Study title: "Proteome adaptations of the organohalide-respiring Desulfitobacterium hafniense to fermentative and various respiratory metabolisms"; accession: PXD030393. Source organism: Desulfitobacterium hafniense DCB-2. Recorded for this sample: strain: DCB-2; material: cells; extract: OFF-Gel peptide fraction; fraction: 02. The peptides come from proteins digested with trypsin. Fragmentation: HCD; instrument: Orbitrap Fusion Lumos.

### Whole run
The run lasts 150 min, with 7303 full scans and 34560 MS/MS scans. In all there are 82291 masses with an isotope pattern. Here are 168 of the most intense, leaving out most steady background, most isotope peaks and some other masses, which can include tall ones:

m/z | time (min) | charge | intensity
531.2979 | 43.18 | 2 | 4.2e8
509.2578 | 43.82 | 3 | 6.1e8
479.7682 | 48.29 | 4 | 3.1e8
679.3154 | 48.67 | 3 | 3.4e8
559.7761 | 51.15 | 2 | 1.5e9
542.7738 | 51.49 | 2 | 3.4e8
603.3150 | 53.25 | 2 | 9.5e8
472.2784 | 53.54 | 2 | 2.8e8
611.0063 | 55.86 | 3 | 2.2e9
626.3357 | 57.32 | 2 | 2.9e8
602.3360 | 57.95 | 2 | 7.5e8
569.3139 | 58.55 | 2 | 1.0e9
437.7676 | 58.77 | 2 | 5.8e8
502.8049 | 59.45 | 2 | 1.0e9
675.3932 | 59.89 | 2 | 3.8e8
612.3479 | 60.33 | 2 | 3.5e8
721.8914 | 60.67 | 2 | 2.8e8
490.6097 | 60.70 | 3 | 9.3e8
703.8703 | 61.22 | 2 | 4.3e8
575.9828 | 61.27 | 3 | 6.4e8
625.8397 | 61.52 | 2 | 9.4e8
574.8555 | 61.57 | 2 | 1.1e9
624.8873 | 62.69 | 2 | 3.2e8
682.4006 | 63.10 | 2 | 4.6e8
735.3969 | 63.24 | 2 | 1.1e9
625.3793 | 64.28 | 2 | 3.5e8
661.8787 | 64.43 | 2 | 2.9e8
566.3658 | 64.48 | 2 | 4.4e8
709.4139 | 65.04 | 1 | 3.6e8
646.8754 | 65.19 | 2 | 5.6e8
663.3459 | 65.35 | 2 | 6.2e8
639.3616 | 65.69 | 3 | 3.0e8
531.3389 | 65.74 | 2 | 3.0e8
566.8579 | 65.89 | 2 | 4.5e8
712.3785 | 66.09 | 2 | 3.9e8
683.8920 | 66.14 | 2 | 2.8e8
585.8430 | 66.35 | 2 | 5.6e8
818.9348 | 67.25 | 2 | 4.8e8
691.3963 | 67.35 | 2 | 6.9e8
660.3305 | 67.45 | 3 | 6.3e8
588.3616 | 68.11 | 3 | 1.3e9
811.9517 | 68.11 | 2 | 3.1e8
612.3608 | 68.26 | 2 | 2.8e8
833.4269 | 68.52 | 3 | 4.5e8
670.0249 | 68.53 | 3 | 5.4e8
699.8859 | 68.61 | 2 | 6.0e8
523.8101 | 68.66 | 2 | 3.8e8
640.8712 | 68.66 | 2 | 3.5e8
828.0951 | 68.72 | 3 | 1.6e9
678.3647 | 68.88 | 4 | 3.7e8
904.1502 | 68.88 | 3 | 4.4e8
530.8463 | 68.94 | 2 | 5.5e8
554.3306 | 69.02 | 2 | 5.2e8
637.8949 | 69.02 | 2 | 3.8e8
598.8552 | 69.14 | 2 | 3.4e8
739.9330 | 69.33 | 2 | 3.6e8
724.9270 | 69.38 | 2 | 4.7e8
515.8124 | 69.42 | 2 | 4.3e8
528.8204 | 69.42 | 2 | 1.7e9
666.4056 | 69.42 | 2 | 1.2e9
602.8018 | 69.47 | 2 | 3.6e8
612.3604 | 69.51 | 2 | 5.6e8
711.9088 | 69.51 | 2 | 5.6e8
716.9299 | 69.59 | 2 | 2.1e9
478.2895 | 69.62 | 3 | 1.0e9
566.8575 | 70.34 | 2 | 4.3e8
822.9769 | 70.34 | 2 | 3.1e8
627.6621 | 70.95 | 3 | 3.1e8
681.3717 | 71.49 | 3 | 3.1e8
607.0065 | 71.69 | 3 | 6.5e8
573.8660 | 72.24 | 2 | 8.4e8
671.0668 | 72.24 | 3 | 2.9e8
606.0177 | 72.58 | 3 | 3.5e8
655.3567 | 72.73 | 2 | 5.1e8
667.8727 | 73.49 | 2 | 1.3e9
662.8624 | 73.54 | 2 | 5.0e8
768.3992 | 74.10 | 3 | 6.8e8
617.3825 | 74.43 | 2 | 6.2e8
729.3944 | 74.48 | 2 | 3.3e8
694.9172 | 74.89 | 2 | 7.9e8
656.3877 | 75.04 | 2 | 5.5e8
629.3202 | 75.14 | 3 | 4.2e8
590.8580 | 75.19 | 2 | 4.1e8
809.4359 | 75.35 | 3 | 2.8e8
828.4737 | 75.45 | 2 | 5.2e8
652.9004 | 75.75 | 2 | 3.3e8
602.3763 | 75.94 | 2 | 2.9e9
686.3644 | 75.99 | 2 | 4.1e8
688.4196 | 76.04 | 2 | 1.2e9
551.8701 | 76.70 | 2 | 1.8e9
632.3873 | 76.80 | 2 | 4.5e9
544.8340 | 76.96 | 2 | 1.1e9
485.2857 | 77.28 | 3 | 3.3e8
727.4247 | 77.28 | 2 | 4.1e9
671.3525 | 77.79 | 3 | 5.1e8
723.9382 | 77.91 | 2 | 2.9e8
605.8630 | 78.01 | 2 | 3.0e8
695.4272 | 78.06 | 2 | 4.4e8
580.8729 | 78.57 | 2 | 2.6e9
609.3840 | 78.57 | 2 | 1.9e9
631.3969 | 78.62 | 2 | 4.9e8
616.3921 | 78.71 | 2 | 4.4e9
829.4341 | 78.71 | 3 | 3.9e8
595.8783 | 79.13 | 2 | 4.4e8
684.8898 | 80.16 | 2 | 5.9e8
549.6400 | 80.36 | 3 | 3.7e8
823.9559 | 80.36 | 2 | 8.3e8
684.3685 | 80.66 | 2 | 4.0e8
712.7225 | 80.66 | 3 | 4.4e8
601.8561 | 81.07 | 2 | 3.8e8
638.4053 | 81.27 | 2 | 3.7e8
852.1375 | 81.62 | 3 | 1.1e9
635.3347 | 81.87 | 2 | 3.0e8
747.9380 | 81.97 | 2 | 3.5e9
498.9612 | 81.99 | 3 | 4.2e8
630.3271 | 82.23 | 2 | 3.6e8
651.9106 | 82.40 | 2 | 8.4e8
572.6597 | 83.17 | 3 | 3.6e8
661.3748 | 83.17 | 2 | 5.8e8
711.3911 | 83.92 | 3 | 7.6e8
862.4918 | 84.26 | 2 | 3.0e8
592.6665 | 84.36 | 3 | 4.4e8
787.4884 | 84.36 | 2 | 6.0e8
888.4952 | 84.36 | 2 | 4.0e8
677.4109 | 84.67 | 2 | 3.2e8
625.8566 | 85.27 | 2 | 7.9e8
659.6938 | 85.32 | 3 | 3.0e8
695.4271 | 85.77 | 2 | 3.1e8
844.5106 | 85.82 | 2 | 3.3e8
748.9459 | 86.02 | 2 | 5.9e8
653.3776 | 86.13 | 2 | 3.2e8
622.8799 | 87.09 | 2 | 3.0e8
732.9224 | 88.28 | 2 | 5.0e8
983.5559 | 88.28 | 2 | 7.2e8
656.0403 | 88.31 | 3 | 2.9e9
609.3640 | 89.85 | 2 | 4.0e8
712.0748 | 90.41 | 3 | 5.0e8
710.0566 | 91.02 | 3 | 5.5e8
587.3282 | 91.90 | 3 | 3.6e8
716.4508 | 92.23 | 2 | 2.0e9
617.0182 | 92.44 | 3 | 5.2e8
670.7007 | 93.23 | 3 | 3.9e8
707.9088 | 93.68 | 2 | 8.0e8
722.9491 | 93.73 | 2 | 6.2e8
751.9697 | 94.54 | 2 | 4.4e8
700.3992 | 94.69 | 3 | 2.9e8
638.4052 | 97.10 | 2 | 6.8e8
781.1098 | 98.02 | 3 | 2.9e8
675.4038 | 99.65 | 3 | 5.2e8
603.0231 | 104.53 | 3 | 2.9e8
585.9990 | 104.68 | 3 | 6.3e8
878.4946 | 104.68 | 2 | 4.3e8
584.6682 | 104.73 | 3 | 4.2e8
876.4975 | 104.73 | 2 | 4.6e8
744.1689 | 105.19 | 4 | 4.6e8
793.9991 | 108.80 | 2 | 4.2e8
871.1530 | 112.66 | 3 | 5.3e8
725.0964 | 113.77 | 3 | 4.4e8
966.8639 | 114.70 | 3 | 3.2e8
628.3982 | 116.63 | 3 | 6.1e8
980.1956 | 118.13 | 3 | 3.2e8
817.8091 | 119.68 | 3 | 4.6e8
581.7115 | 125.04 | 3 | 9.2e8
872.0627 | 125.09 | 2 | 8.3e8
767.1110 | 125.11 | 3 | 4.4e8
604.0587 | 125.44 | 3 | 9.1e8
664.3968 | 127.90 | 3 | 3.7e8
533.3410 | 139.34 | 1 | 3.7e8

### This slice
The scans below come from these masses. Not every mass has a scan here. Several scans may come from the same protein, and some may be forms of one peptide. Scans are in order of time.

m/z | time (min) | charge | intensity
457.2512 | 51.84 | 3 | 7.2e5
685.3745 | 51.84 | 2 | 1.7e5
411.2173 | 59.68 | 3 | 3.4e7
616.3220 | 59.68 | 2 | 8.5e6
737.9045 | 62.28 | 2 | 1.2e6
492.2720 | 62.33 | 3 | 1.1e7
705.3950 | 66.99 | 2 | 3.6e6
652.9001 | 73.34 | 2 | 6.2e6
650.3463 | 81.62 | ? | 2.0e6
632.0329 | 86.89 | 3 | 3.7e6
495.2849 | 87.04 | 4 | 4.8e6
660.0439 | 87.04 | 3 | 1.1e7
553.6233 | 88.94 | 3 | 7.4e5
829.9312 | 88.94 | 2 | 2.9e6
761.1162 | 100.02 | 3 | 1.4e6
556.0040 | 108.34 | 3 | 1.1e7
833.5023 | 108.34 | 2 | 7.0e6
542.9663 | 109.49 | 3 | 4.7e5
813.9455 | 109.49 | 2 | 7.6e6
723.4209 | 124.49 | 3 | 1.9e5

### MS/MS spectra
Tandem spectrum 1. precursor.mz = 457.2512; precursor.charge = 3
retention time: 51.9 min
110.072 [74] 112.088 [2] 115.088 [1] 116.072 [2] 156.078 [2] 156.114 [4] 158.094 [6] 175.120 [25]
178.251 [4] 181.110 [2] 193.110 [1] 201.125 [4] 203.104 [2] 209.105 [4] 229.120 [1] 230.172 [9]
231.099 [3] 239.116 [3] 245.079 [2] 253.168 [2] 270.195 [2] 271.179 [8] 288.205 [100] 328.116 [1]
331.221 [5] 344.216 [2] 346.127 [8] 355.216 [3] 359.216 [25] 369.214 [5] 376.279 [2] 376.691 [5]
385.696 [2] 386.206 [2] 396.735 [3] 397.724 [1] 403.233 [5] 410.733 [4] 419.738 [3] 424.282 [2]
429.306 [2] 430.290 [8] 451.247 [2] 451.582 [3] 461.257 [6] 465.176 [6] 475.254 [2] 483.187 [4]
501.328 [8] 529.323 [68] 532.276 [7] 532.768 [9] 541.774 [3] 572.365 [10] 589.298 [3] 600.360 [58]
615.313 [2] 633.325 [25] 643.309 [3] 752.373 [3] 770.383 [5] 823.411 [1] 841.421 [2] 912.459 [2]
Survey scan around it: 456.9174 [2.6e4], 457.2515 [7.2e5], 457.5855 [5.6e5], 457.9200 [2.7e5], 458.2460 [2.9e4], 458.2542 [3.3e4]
Putative peptide: [+229.1629]-EVAAHTEDIR
Assignment confidence: 0.99
Peak annotations: y2 at 288.205 | immonium H at 110.072 | b3 at 529.323 | b4 at 600.360 | y1 at 175.120 | y5 at 633.325 | b1 at 359.216 | a4 at 572.365 | whole tag at 230.172 | b8-18^2 at 532.768 | a3 at 501.328 | a2 at 430.290 | int. TED at 346.127 | y2-17 at 271.179 | y4 at 532.276 | y1-17 at 158.094 | a1 at 331.221 | y6 at 770.383 | y3 at 403.233 | y6-18^2 at 376.691 | b5^2 at 369.214 | int. HTED at 483.187 | int. DI-28 at 201.125 | b6-18^2 at 410.733 | int. AH at 209.105 | precursor-18^3 iso1 at 451.582 | int. HT at 239.116 | int. TE at 231.099 | b6^2 at 419.738 | y6-18 at 752.373 | b8^2 at 541.774 | precursor-18^3 at 451.247 | b7-18^2 at 475.254 | y3-17 at 386.206 | int. TE-28 at 203.104 | y7 at 841.421 | y5-18 at 615.313 | y8 at 912.459 | int. AH-28 at 181.110 | immonium R-17 at 112.088 | y6^2 at 385.696 | y2-18 at 270.195 | int. ED at 245.079 | int. DI at 229.120 | int. TED-18 at 328.116 | y7-18 at 823.411

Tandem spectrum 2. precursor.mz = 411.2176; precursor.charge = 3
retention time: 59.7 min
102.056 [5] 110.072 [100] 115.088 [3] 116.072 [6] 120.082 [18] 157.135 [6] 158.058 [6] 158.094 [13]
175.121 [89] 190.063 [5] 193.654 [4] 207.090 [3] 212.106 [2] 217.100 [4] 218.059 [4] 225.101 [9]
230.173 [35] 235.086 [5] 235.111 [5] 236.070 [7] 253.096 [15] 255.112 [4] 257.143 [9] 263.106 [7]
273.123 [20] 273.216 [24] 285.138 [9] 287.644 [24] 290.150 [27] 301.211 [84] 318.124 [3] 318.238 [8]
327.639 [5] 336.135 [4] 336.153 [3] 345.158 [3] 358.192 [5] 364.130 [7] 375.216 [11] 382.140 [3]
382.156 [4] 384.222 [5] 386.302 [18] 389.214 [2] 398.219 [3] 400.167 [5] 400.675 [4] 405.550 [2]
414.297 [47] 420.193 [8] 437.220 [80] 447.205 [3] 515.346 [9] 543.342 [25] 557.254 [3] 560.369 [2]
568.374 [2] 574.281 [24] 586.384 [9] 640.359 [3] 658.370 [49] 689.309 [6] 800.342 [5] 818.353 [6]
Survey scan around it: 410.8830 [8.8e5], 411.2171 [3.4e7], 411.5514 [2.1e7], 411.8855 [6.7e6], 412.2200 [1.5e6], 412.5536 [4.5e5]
Putative peptide: [+229.1629]-AIEDHFDR
Assignment confidence: 0.99
Peak annotations: immonium H at 110.072 | y1 at 175.121 | b1 at 301.211 | y3 at 437.220 | b4 at 658.370 | b2 at 414.297 | whole tag at 230.173 | y2 at 290.150 | b3 at 543.342 | a1 at 273.216 | y4^2 at 287.644 | y4 at 574.281 | y2-17 at 273.123 | a2 at 386.302 | immonium F at 120.082 | int. DH at 253.096 | y1-17 at 158.094 | int. HF at 285.138 | a3 at 515.346 | int. HF-28 at 257.143 | int. DH-28 at 225.101 | y3-17 at 420.193 | int. EDH-18 at 364.130 | int. FD at 263.106 | y5 at 689.309 | y6 at 818.353 | int. FD-28 at 235.111 | immonium E at 102.056 | y6-18 at 800.342 | int. DHF at 400.167 | y6-18^2 at 400.675 | y5^2 at 345.158 | int. EDH at 382.140 | y5-18^2 at 336.153 | b5^2 at 398.219 | b4-18 at 640.359 | y4-17 at 557.254 | b5-18^2 at 389.214

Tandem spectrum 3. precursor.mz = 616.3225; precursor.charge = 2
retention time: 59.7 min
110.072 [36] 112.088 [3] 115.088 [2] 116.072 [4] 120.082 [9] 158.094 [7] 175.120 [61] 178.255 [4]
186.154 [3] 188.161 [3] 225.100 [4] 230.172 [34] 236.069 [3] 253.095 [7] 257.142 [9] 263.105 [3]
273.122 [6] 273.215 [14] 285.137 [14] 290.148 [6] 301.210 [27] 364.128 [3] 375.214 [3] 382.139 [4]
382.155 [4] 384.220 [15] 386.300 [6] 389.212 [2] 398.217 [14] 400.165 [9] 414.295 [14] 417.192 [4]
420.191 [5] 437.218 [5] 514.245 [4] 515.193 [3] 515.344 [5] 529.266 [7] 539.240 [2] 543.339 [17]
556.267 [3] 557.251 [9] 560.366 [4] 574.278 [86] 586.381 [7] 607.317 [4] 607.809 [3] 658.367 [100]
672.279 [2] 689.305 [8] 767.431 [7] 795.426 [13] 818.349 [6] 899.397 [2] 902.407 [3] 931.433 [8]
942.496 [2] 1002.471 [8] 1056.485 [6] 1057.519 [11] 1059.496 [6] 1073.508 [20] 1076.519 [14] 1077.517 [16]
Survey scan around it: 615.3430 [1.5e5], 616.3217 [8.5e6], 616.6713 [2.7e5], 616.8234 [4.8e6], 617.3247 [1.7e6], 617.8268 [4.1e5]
The same neutral mass as scan 2, in a different charge state and at about the same time. Recurring here: that scan's b4, b5^2, y1, y2, y3, y4, y5 and y6.
Putative peptide: [+229.1629]-AIEDHFDR
Assignment confidence: 0.99
Peak annotations: b4 at 658.367 | y4 at 574.278 | y1 at 175.120 | immonium H at 110.072 | whole tag at 230.172 | b1 at 301.210 | b3 at 543.339 | int. HF at 285.137 | b5^2 at 398.217 | b2 at 414.295 | a1 at 273.215 | b5 at 795.426 | b7 at 1057.519 | immonium F at 120.082 | int. DHF at 400.165 | int. HF-28 at 257.142 | y4-17 at 557.251 | y5 at 689.305 | y7 at 931.433 | y1-17 at 158.094 | a5 at 767.431 | int. DH at 253.095 | b7^2 at 529.266 | a2 at 386.300 | y2 at 290.148 | y2-17 at 273.122 | y6 at 818.349 | y3 at 437.218 | a3 at 515.344 | y3-17 at 420.191 | int. EDH at 382.139 | int. DH-28 at 225.100 | precursor-18^2 at 607.317 | y4-18 at 556.267 | int. EDH-18 at 364.128 | precursor-17^2 at 607.809 | int. FD at 263.105 | int. DHFD at 515.193 | immonium R-17 at 112.088 | b6 at 942.496 | b5-18^2 at 389.212 | y5-17 at 672.279

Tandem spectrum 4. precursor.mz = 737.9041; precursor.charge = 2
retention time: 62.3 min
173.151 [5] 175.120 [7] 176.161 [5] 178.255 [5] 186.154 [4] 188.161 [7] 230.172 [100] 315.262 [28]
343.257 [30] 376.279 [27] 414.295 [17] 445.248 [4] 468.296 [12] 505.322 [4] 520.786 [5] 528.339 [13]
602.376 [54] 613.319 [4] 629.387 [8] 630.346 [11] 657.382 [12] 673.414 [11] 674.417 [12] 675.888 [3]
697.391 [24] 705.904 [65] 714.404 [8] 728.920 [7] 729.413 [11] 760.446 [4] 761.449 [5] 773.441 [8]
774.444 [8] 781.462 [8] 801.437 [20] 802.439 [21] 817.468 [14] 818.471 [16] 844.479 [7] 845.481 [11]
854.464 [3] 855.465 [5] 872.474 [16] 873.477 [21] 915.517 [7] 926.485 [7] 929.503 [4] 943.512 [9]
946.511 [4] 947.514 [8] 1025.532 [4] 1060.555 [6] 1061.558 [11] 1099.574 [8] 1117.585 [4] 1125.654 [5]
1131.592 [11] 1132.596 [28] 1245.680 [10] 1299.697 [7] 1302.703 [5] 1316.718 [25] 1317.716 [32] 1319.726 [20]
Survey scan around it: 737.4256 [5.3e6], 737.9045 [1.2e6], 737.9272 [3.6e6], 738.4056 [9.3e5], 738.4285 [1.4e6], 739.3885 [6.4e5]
Putative peptide: [+229.1629]-REDLAEPLM[+15.9949]R
Assignment confidence: 0.90
Peak annotations: whole tag at 230.172 | y4-64 at 468.296 | b3 at 630.346 | b6 at 943.512 | y7-64 at 781.462 | y1 at 175.120 | b6-17 at 926.485 | b7^2 at 520.786 | y9-64 at 1025.532 | b3-17 at 613.319

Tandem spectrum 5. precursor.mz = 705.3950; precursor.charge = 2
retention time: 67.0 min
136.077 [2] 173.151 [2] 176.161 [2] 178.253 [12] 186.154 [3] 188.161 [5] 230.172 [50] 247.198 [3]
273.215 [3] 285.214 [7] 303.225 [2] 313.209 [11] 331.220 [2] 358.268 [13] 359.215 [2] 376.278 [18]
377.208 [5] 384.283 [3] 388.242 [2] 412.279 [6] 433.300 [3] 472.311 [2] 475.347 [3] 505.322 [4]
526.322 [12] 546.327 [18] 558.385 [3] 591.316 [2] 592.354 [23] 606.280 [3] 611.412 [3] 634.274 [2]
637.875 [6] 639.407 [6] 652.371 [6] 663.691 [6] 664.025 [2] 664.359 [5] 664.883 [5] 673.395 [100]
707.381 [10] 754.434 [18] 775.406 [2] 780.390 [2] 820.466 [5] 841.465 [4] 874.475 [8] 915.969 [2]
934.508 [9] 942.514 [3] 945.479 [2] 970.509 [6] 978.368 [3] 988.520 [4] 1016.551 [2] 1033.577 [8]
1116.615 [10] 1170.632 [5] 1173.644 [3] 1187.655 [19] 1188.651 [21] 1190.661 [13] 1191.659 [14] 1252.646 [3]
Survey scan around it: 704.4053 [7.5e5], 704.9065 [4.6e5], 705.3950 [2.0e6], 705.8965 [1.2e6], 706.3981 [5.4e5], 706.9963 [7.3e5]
Putative peptide: [+229.1629]-M[+15.9949]VNIDSEK[+229.1629]
Assignment confidence: 0.99
Peak annotations: precursor-64^2 at 673.395 | whole tag at 230.172 | y3 at 592.354 | y1 at 376.278 | b5-64 at 754.434 | y1-18 at 358.268 | b3-64 at 526.322 | y4 at 707.381 | y6 at 934.508 | y7 at 1033.577 | b7-64 at 970.509 | b4-64 at 639.407 | b2-64 at 412.279 | b1 at 377.208 | y5 at 820.466 | y2 at 505.322 | b6-64 at 841.465 | y7-17 at 1016.551

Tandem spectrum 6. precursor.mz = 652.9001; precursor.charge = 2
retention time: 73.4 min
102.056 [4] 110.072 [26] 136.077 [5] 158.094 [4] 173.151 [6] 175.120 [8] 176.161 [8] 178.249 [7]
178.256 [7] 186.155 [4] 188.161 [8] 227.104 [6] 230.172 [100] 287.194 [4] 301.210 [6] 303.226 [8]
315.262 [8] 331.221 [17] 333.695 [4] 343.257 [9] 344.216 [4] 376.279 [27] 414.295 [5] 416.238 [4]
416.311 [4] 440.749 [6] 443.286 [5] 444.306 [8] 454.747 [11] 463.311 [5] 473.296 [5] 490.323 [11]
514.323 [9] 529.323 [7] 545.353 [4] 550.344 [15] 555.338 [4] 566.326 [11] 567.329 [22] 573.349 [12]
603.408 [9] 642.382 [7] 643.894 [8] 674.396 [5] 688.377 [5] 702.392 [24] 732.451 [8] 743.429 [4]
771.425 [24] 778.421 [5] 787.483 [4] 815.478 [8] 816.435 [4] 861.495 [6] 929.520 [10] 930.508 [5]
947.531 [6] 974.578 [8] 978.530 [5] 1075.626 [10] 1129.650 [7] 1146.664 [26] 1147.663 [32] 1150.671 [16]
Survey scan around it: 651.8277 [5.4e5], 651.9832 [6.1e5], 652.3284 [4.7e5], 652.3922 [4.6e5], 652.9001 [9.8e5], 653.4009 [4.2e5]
Putative peptide: [+229.1629]-TLEEINK[+229.1629]
Assignment confidence: 0.99
Peak annotations: whole tag at 230.172 | y1 at 376.279 | b4 at 702.392 | b1 at 331.221 | b3 at 573.349 | y2 at 490.323 | b6 at 929.520 | y3 at 603.408 | y6 at 974.578 | y4 at 732.451 | precursor-18^2 at 643.894 | b5 at 815.478 | a1 at 303.226 | b2 at 444.306 | y5 at 861.495 | a4 at 674.396 | y2-17 at 473.296 | a3 at 545.353 | b3-18 at 555.338 | immonium E at 102.056 | a2 at 416.311 | a5 at 787.483

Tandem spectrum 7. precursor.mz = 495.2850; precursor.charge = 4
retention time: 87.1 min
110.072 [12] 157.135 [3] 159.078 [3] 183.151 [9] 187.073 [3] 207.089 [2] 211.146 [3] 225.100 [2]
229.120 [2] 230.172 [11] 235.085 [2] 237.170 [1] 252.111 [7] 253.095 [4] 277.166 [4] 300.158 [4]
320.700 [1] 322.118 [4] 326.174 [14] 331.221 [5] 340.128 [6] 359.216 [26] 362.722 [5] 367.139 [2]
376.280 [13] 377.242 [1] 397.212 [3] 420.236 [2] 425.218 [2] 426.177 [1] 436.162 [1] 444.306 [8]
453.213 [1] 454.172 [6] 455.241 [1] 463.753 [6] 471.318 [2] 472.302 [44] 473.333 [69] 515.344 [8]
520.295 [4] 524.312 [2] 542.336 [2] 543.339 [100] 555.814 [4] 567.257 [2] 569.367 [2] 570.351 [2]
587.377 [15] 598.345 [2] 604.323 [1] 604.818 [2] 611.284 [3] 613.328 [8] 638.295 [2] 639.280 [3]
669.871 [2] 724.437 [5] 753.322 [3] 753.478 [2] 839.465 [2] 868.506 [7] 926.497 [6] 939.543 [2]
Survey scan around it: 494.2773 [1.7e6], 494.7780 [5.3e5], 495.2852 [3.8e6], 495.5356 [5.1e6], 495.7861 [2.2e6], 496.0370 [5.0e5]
Putative peptide: [+229.1629]-ELAPLDAISDHNPK[+229.1629]
Assignment confidence: 0.99
Peak annotations: b3 at 543.339 | y2 at 473.333 | b2 at 472.302 | b1 at 359.216 | y3 at 587.377 | int. PLD at 326.174 | y1 at 376.280 | immonium H at 110.072 | whole tag at 230.172 | int. PL-28 at 183.151 | a2 at 444.306 | y9^2 at 613.328 | a3 at 515.344 | int. HN at 252.111 | b6 at 868.506 | y6^2 at 463.753 | int. SDH at 340.128 | y6 at 926.497 | int. SDHN at 454.172 | y4^2 at 362.722 | a1 at 331.221 | y4 at 724.437 | y8^2 at 555.814 | int. LDA at 300.158 | int. SDH-18 at 322.118 | int. DH at 253.095 | y7^2 at 520.295 | int. APLD at 397.212 | int. PL at 211.146 | int. DA-28 at 159.078 | int. DA at 187.073 | y10^2 at 669.871 | int. LD at 229.120 | y5 at 839.465 | int. DHN at 367.139 | y3-17 at 570.351 | b5 at 753.478 | y9-17^2 at 604.818 | b7 at 939.543 | int. DH-28 at 225.100 | y3-18 at 569.367 | y5^2 at 420.236 | y9-18^2 at 604.323 | int. ISDH at 453.213 | y6-17^2 at 455.241 | y2^2 at 237.170

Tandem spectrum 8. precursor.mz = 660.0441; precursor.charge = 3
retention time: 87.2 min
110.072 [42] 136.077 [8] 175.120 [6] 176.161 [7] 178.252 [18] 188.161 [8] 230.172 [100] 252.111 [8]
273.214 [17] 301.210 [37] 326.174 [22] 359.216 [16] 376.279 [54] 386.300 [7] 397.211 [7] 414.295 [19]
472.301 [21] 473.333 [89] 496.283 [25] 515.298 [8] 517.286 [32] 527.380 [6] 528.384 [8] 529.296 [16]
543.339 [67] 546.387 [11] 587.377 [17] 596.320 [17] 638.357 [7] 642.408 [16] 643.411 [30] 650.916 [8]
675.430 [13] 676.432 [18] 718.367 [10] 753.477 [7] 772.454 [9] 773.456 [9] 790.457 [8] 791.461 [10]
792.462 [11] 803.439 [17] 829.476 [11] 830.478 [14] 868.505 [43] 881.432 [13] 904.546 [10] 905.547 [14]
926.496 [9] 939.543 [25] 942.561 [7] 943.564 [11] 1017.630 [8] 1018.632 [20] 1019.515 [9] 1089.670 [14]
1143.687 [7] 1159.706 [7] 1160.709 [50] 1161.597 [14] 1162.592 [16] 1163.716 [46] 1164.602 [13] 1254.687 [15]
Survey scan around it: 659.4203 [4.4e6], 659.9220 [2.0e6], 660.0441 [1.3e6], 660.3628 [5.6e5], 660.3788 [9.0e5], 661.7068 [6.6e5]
The same neutral mass as scan 7, in a different charge state and at about the same time. The peaks in common include scan 7's b3, b5, b6, b7, y1, y2, y3 and y6.
Putative peptide: [+229.1629]-ELAPLDAISDHNPK[+229.1629]
Assignment confidence: 0.99
Peak annotations: whole tag at 230.172 | y2 at 473.333 | b3 at 543.339 | y1 at 376.279 | b6 at 868.505 | immonium H at 110.072 | b7 at 939.543 | int. PLD at 326.174 | b2 at 472.301 | y3 at 587.377 | b1 at 359.216 | b10 at 1254.687 | y6 at 926.496 | int. APLD at 397.211 | b5 at 753.477

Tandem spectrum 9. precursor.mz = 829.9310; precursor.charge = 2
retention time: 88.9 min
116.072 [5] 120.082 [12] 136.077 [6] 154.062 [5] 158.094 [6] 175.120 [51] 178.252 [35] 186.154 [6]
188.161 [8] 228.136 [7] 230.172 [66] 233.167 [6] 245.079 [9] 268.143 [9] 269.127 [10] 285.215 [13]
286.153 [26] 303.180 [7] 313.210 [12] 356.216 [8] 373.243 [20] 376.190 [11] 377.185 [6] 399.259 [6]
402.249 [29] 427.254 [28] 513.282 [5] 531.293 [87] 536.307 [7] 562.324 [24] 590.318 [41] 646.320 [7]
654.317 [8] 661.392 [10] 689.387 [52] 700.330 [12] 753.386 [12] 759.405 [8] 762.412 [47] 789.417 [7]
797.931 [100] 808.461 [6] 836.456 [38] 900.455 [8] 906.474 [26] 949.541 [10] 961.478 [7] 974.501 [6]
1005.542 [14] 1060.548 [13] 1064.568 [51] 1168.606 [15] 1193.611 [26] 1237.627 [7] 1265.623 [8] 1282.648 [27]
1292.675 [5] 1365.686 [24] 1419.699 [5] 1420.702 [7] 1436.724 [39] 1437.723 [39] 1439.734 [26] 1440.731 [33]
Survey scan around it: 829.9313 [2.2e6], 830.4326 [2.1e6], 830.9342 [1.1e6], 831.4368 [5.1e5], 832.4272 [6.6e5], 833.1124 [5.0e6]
Putative peptide: [+229.1629]-M[+15.9949]NYVFLDEVQR
Assignment confidence: 0.99
Peak annotations: precursor-64^2 at 797.931 | y4 at 531.293 | whole tag at 230.172 | b4-64 at 689.387 | y1 at 175.120 | b7-64 at 1064.568 | b3-64 at 590.318 | b5-64 at 836.456 | y3 at 402.249 | b2-64 at 427.254 | y10 at 1282.648 | b8-64 at 1193.611 | y2-17 at 286.153 | y7 at 906.474 | y9 at 1168.606 | y8 at 1005.542 | immonium F at 120.082 | b4 at 753.386 | int. FLD at 376.190 | b6-64 at 949.541 | y10-17 at 1265.623 | b5 at 900.455 | y6 at 759.405 | b3 at 654.317 | y2 at 303.180 | y5 at 646.320 | y1-17 at 158.094 | int. NYV at 377.185 | immonium Y at 136.077 | y4-18 at 513.282 | b9-64 at 1292.675

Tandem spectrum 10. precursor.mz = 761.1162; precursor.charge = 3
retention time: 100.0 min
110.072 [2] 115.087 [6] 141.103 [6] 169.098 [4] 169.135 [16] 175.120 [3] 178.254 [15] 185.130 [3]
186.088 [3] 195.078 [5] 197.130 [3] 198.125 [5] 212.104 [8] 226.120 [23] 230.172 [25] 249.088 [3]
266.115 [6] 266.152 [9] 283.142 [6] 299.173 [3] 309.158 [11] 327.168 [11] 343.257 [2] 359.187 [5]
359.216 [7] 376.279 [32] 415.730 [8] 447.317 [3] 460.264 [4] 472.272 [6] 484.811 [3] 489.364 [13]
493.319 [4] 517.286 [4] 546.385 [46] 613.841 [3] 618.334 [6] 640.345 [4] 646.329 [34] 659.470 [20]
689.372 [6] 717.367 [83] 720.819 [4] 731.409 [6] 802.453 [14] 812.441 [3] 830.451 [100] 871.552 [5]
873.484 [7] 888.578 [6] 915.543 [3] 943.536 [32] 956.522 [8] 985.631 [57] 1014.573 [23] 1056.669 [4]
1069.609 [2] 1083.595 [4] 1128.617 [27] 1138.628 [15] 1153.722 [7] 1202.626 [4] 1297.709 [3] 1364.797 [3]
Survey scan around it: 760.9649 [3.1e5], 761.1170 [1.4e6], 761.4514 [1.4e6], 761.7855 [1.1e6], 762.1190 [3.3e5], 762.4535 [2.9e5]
Putative peptide: [+229.1629]-ETGEALLANPAPQTLGLK[+229.1629]
Assignment confidence: 0.99
Peak annotations: b6 at 830.451 | b5 at 717.367 | y7 at 985.631 | y3 at 546.385 | b4 at 646.329 | b7 at 943.536 | y1 at 376.279 | b9 at 1128.617 | whole tag at 230.172 | b8 at 1014.573 | int. PQ at 226.120 | y4 at 659.470 | a6 at 802.453 | y2 at 489.364 | int. PQT-18 at 309.158 | int. PQT at 327.168 | int. PAP at 266.152 | int. NP at 212.104 | y9 at 1153.722 | b1 at 359.216 | a5 at 689.372 | y6 at 888.578 | int. ANP at 283.142 | a4 at 618.334 | int. PA-28 at 141.103 | int. PQ-28 at 198.125 | y6-17 at 871.552 | int. PA at 169.098 | b3 at 517.286 | y7^2 at 493.319 | y8 at 1056.669 | b2 at 460.264 | int. AL at 185.130 | int. LAN at 299.173 | a7 at 915.543 | int. AN at 186.088 | y7-17^2 at 484.811 | b6-18 at 812.441

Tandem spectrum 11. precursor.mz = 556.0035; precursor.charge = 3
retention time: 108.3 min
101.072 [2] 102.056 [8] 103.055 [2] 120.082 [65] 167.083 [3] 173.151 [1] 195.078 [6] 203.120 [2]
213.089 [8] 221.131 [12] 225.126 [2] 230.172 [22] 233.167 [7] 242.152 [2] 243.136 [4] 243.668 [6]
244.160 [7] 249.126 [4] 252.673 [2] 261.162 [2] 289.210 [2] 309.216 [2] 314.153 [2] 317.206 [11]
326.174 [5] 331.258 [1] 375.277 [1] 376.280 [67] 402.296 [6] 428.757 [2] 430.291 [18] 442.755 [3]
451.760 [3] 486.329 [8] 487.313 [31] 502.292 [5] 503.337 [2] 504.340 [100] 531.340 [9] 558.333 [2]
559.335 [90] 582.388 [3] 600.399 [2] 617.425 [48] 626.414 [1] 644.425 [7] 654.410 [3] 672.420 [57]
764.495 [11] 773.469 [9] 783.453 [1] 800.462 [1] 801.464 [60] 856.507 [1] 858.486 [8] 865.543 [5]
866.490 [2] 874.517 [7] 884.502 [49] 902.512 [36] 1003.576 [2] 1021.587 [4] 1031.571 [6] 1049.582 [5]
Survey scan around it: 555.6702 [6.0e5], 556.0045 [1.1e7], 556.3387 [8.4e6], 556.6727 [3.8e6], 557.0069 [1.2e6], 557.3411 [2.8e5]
Putative peptide: [+229.1629]-SIELETFLQK[+229.1629]
Assignment confidence: 0.99
Peak annotations: y2 at 504.340 | b3 at 559.335 | y1 at 376.280 | immonium F at 120.082 | b5 at 801.464 | b4 at 672.420 | b6-18 at 884.502 | y3 at 617.425 | b6 at 902.512 | y2-17 at 487.313 | whole tag at 230.172 | b2 at 430.291 | int. TF-28 at 221.131 | b1 at 317.206 | y4 at 764.495 | a3 at 531.340 | a5 at 773.469 | immonium E at 102.056 | y2-18 at 486.329 | int. FL-28 at 233.167 | a4 at 644.425 | y2-17^2 at 244.160 | a6 at 874.517 | a2 at 402.296 | b7-18 at 1031.571 | b7 at 1049.582 | y5 at 865.543 | int. TF at 249.126 | a7 at 1021.587 | int. IE at 243.136 | b4-18 at 654.410 | y3-17 at 600.399 | y2^2 at 252.673 | int. LQ at 242.152 | y3^2 at 309.216 | a1 at 289.210 | immonium Q at 101.072 | int. FL at 261.162 | int. IE-18 at 225.126 | b5-18 at 783.453

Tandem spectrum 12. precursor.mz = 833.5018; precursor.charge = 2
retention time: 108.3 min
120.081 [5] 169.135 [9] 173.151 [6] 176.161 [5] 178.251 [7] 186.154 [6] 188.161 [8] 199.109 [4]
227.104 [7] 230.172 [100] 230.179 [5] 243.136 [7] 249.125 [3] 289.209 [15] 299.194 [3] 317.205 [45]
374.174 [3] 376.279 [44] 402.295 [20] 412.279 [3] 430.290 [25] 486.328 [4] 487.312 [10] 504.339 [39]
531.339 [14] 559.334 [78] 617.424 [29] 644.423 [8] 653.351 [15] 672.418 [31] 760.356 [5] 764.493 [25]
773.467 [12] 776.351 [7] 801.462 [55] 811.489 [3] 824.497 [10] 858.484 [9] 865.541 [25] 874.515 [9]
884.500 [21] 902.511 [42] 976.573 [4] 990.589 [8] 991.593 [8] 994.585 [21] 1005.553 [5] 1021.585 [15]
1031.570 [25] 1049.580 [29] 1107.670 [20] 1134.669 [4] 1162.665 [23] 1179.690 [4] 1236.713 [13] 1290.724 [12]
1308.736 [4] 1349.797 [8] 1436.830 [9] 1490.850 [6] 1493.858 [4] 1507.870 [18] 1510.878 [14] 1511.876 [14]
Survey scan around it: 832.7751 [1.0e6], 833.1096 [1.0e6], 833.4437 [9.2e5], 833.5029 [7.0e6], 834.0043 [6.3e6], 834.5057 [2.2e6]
The same neutral mass as scan 11, in a different charge state and at about the same time. Recurring here: scan 11's b5, b6, b7, y1, y2, y3, y4 and y5.
Putative peptide: [+229.1629]-SIELETFLQK[+229.1629]
Assignment confidence: 0.99
Peak annotations: whole tag at 230.172 | b3 at 559.334 | b5 at 801.462 | b1 at 317.205 | y1 at 376.279 | b6 at 902.511 | y2 at 504.339 | b4 at 672.418 | y3 at 617.424 | b7 at 1049.580 | y5 at 865.541 | b7-18 at 1031.570 | b2 at 430.290 | y4 at 764.493 | b8 at 1162.665 | b6-18 at 884.500 | y6 at 994.585 | a2 at 402.295 | y7 at 1107.670 | a1 at 289.209 | a7 at 1021.585 | a3 at 531.339 | y8 at 1236.713 | a5 at 773.467 | b9 at 1290.724 | y2-17 at 487.312 | precursor-18^2 at 824.497 | a6 at 874.515 | y9 at 1349.797 | a4 at 644.423 | int. IE at 243.136 | immonium F at 120.081 | y2-18 at 486.328 | a8 at 1134.669 | y6-18 at 976.573 | int. TF at 249.125 | b2-18 at 412.279

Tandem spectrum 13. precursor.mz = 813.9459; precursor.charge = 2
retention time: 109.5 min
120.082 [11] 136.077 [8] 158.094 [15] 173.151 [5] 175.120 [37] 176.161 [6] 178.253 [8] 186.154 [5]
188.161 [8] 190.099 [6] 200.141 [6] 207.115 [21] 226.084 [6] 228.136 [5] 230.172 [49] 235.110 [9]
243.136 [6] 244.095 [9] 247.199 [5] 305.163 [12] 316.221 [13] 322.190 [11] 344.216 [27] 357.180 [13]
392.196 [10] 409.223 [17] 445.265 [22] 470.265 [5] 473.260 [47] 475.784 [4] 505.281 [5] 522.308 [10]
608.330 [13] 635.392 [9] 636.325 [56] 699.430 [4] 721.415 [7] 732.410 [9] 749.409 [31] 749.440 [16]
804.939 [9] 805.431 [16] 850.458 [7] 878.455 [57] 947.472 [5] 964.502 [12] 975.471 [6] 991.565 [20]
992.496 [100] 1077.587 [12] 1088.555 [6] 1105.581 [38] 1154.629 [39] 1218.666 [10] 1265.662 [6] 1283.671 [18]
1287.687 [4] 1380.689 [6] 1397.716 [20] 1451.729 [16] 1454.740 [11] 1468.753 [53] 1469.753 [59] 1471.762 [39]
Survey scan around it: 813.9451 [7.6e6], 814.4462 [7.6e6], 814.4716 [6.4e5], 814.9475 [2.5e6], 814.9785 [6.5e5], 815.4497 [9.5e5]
Putative peptide: [+229.1629]-NEYLENLISFR
Assignment confidence: 0.99
Peak annotations: b6 at 992.496 | b5 at 878.455 | b3 at 636.325 | whole tag at 230.172 | b2 at 473.260 | y9 at 1154.629 | b7 at 1105.581 | y1 at 175.120 | b4 at 749.409 | b1 at 344.216 | a2 at 445.265 | int. SF-28 at 207.115 | y8 at 991.565 | y10 at 1283.671 | y3 at 409.223 | y6 at 749.440 | precursor-17^2 at 805.431 | y1-17 at 158.094 | a1 at 316.221 | int. LEN at 357.180 | a3 at 608.330 | y2-17 at 305.163 | a7 at 1077.587 | a6 at 964.502 | y2 at 322.190 | immonium F at 120.082 | y3-17 at 392.196 | b8 at 1218.666 | y4 at 522.308 | y5 at 635.392 | precursor-18^2 at 804.939 | int. EN at 244.095 | y6-17 at 732.410 | int. SF at 235.110 | immonium Y at 136.077 | a5 at 850.458 | a4 at 721.415 | int. EN-18 at 226.084 | int. LE at 243.136 | b6-17 at 975.471 | int. NL-28 at 200.141 | b7-17 at 1088.555 | y10-18 at 1265.662 | int. NL at 228.136 | int. LENL at 470.265 | y4-17 at 505.281 | b9-18 at 1287.687

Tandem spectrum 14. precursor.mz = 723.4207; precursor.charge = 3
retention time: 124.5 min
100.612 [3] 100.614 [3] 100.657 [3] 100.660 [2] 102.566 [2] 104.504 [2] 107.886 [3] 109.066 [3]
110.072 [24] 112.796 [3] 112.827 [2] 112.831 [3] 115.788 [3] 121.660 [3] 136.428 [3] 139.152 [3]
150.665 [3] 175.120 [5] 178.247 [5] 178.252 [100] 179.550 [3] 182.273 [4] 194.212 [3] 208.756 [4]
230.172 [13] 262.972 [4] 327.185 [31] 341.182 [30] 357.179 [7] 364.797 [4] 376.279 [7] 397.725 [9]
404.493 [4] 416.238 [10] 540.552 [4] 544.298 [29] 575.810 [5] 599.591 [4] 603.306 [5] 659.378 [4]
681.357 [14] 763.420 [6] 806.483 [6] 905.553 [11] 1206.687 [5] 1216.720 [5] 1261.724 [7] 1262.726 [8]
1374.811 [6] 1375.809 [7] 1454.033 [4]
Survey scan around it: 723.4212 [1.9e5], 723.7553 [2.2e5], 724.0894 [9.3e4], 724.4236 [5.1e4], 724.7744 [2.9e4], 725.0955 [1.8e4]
Putative peptide: [+229.1629]-ADAGHILENIVYLELLR
Assignment confidence: 0.99
Peak annotations: b5^2 at 341.182 | b4 at 544.298 | immonium H at 110.072 | b5 at 681.357 | whole tag at 230.172 | y7 at 905.553 | b2 at 416.238 | b6^2 at 397.725 | y10 iso1 at 1262.726 | y11 iso1 at 1375.809 | y10 at 1261.724 | int. LEN at 357.179 | y11 at 1374.811 | y6 at 806.483 | b12^2 at 763.420 | y1 at 175.120 | b9^2 at 575.810

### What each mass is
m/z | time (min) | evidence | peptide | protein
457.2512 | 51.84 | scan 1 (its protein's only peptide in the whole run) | [+229.1629]-EVAAHTEDIR | Methyl-accepting chemotaxis sensory transducer (B8FXJ6) (rests on one peptide)
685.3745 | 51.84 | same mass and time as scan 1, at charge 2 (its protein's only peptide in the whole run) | [+229.1629]-EVAAHTEDIR | Methyl-accepting chemotaxis sensory transducer (B8FXJ6) (rests on one peptide)
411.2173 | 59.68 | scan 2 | [+229.1629]-AIEDHFDR | UTP--glucose-1-phosphate uridylyltransferase (B8FWL7)
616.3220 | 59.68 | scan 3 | [+229.1629]-AIEDHFDR | UTP--glucose-1-phosphate uridylyltransferase (B8FWL7)
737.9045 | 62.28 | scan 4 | [+229.1629]-REDLAEPLM[+15.9949]R | UTP--glucose-1-phosphate uridylyltransferase (B8FWL7)
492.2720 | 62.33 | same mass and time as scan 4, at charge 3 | [+229.1629]-REDLAEPLM[+15.9949]R | UTP--glucose-1-phosphate uridylyltransferase (B8FWL7)
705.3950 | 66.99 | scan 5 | [+229.1629]-M[+15.9949]VNIDSEK[+229.1629] | Nitroreductase (B8FQJ6)
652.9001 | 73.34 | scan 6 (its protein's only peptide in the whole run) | [+229.1629]-TLEEINK[+229.1629] | Major facilitator superfamily MFS_1 (B8FQP9) (rests on one peptide)
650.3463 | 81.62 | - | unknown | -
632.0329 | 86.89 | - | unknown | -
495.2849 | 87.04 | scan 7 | [+229.1629]-ELAPLDAISDHNPK[+229.1629] | ATPase (B8FVQ3)
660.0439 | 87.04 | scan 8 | [+229.1629]-ELAPLDAISDHNPK[+229.1629] | ATPase (B8FVQ3)
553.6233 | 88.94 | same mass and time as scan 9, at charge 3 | [+229.1629]-M[+15.9949]NYVFLDEVQR | ATPase (B8FVQ3)
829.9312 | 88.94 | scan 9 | [+229.1629]-M[+15.9949]NYVFLDEVQR | ATPase (B8FVQ3)
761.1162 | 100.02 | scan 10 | [+229.1629]-ETGEALLANPAPQTLGLK[+229.1629] | Nitroreductase (B8FQJ6)
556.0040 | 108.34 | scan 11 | [+229.1629]-SIELETFLQK[+229.1629] | UTP--glucose-1-phosphate uridylyltransferase (B8FWL7)
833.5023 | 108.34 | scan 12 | [+229.1629]-SIELETFLQK[+229.1629] | UTP--glucose-1-phosphate uridylyltransferase (B8FWL7)
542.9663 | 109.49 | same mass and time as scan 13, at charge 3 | [+229.1629]-NEYLENLISFR | ATPase (B8FVQ3)
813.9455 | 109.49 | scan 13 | [+229.1629]-NEYLENLISFR | ATPase (B8FVQ3)
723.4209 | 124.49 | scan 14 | [+229.1629]-ADAGHILENIVYLELLR | ATPase (B8FVQ3)

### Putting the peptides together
- Scans 2, 3, 4, 11 and 12: 3 peptides of UTP--glucose-1-phosphate uridylyltransferase (Dhaf_4514, B8FWL7). These scans cover residues 65-82 and 275-284 of its 294 residues.
- Scans 5 and 10: 2 peptides of Nitroreductase (Dhaf_1845, B8FQJ6). These scans cover residues 6-13 and 147-164 of its 278 residues.
- Scans 7, 8, 9, 13 and 14: 4 peptides of ATPase (Dhaf_4450, B8FVQ3). These scans cover residues 5-15, 84-94, 297-313 and 358-371 of its 398 residues.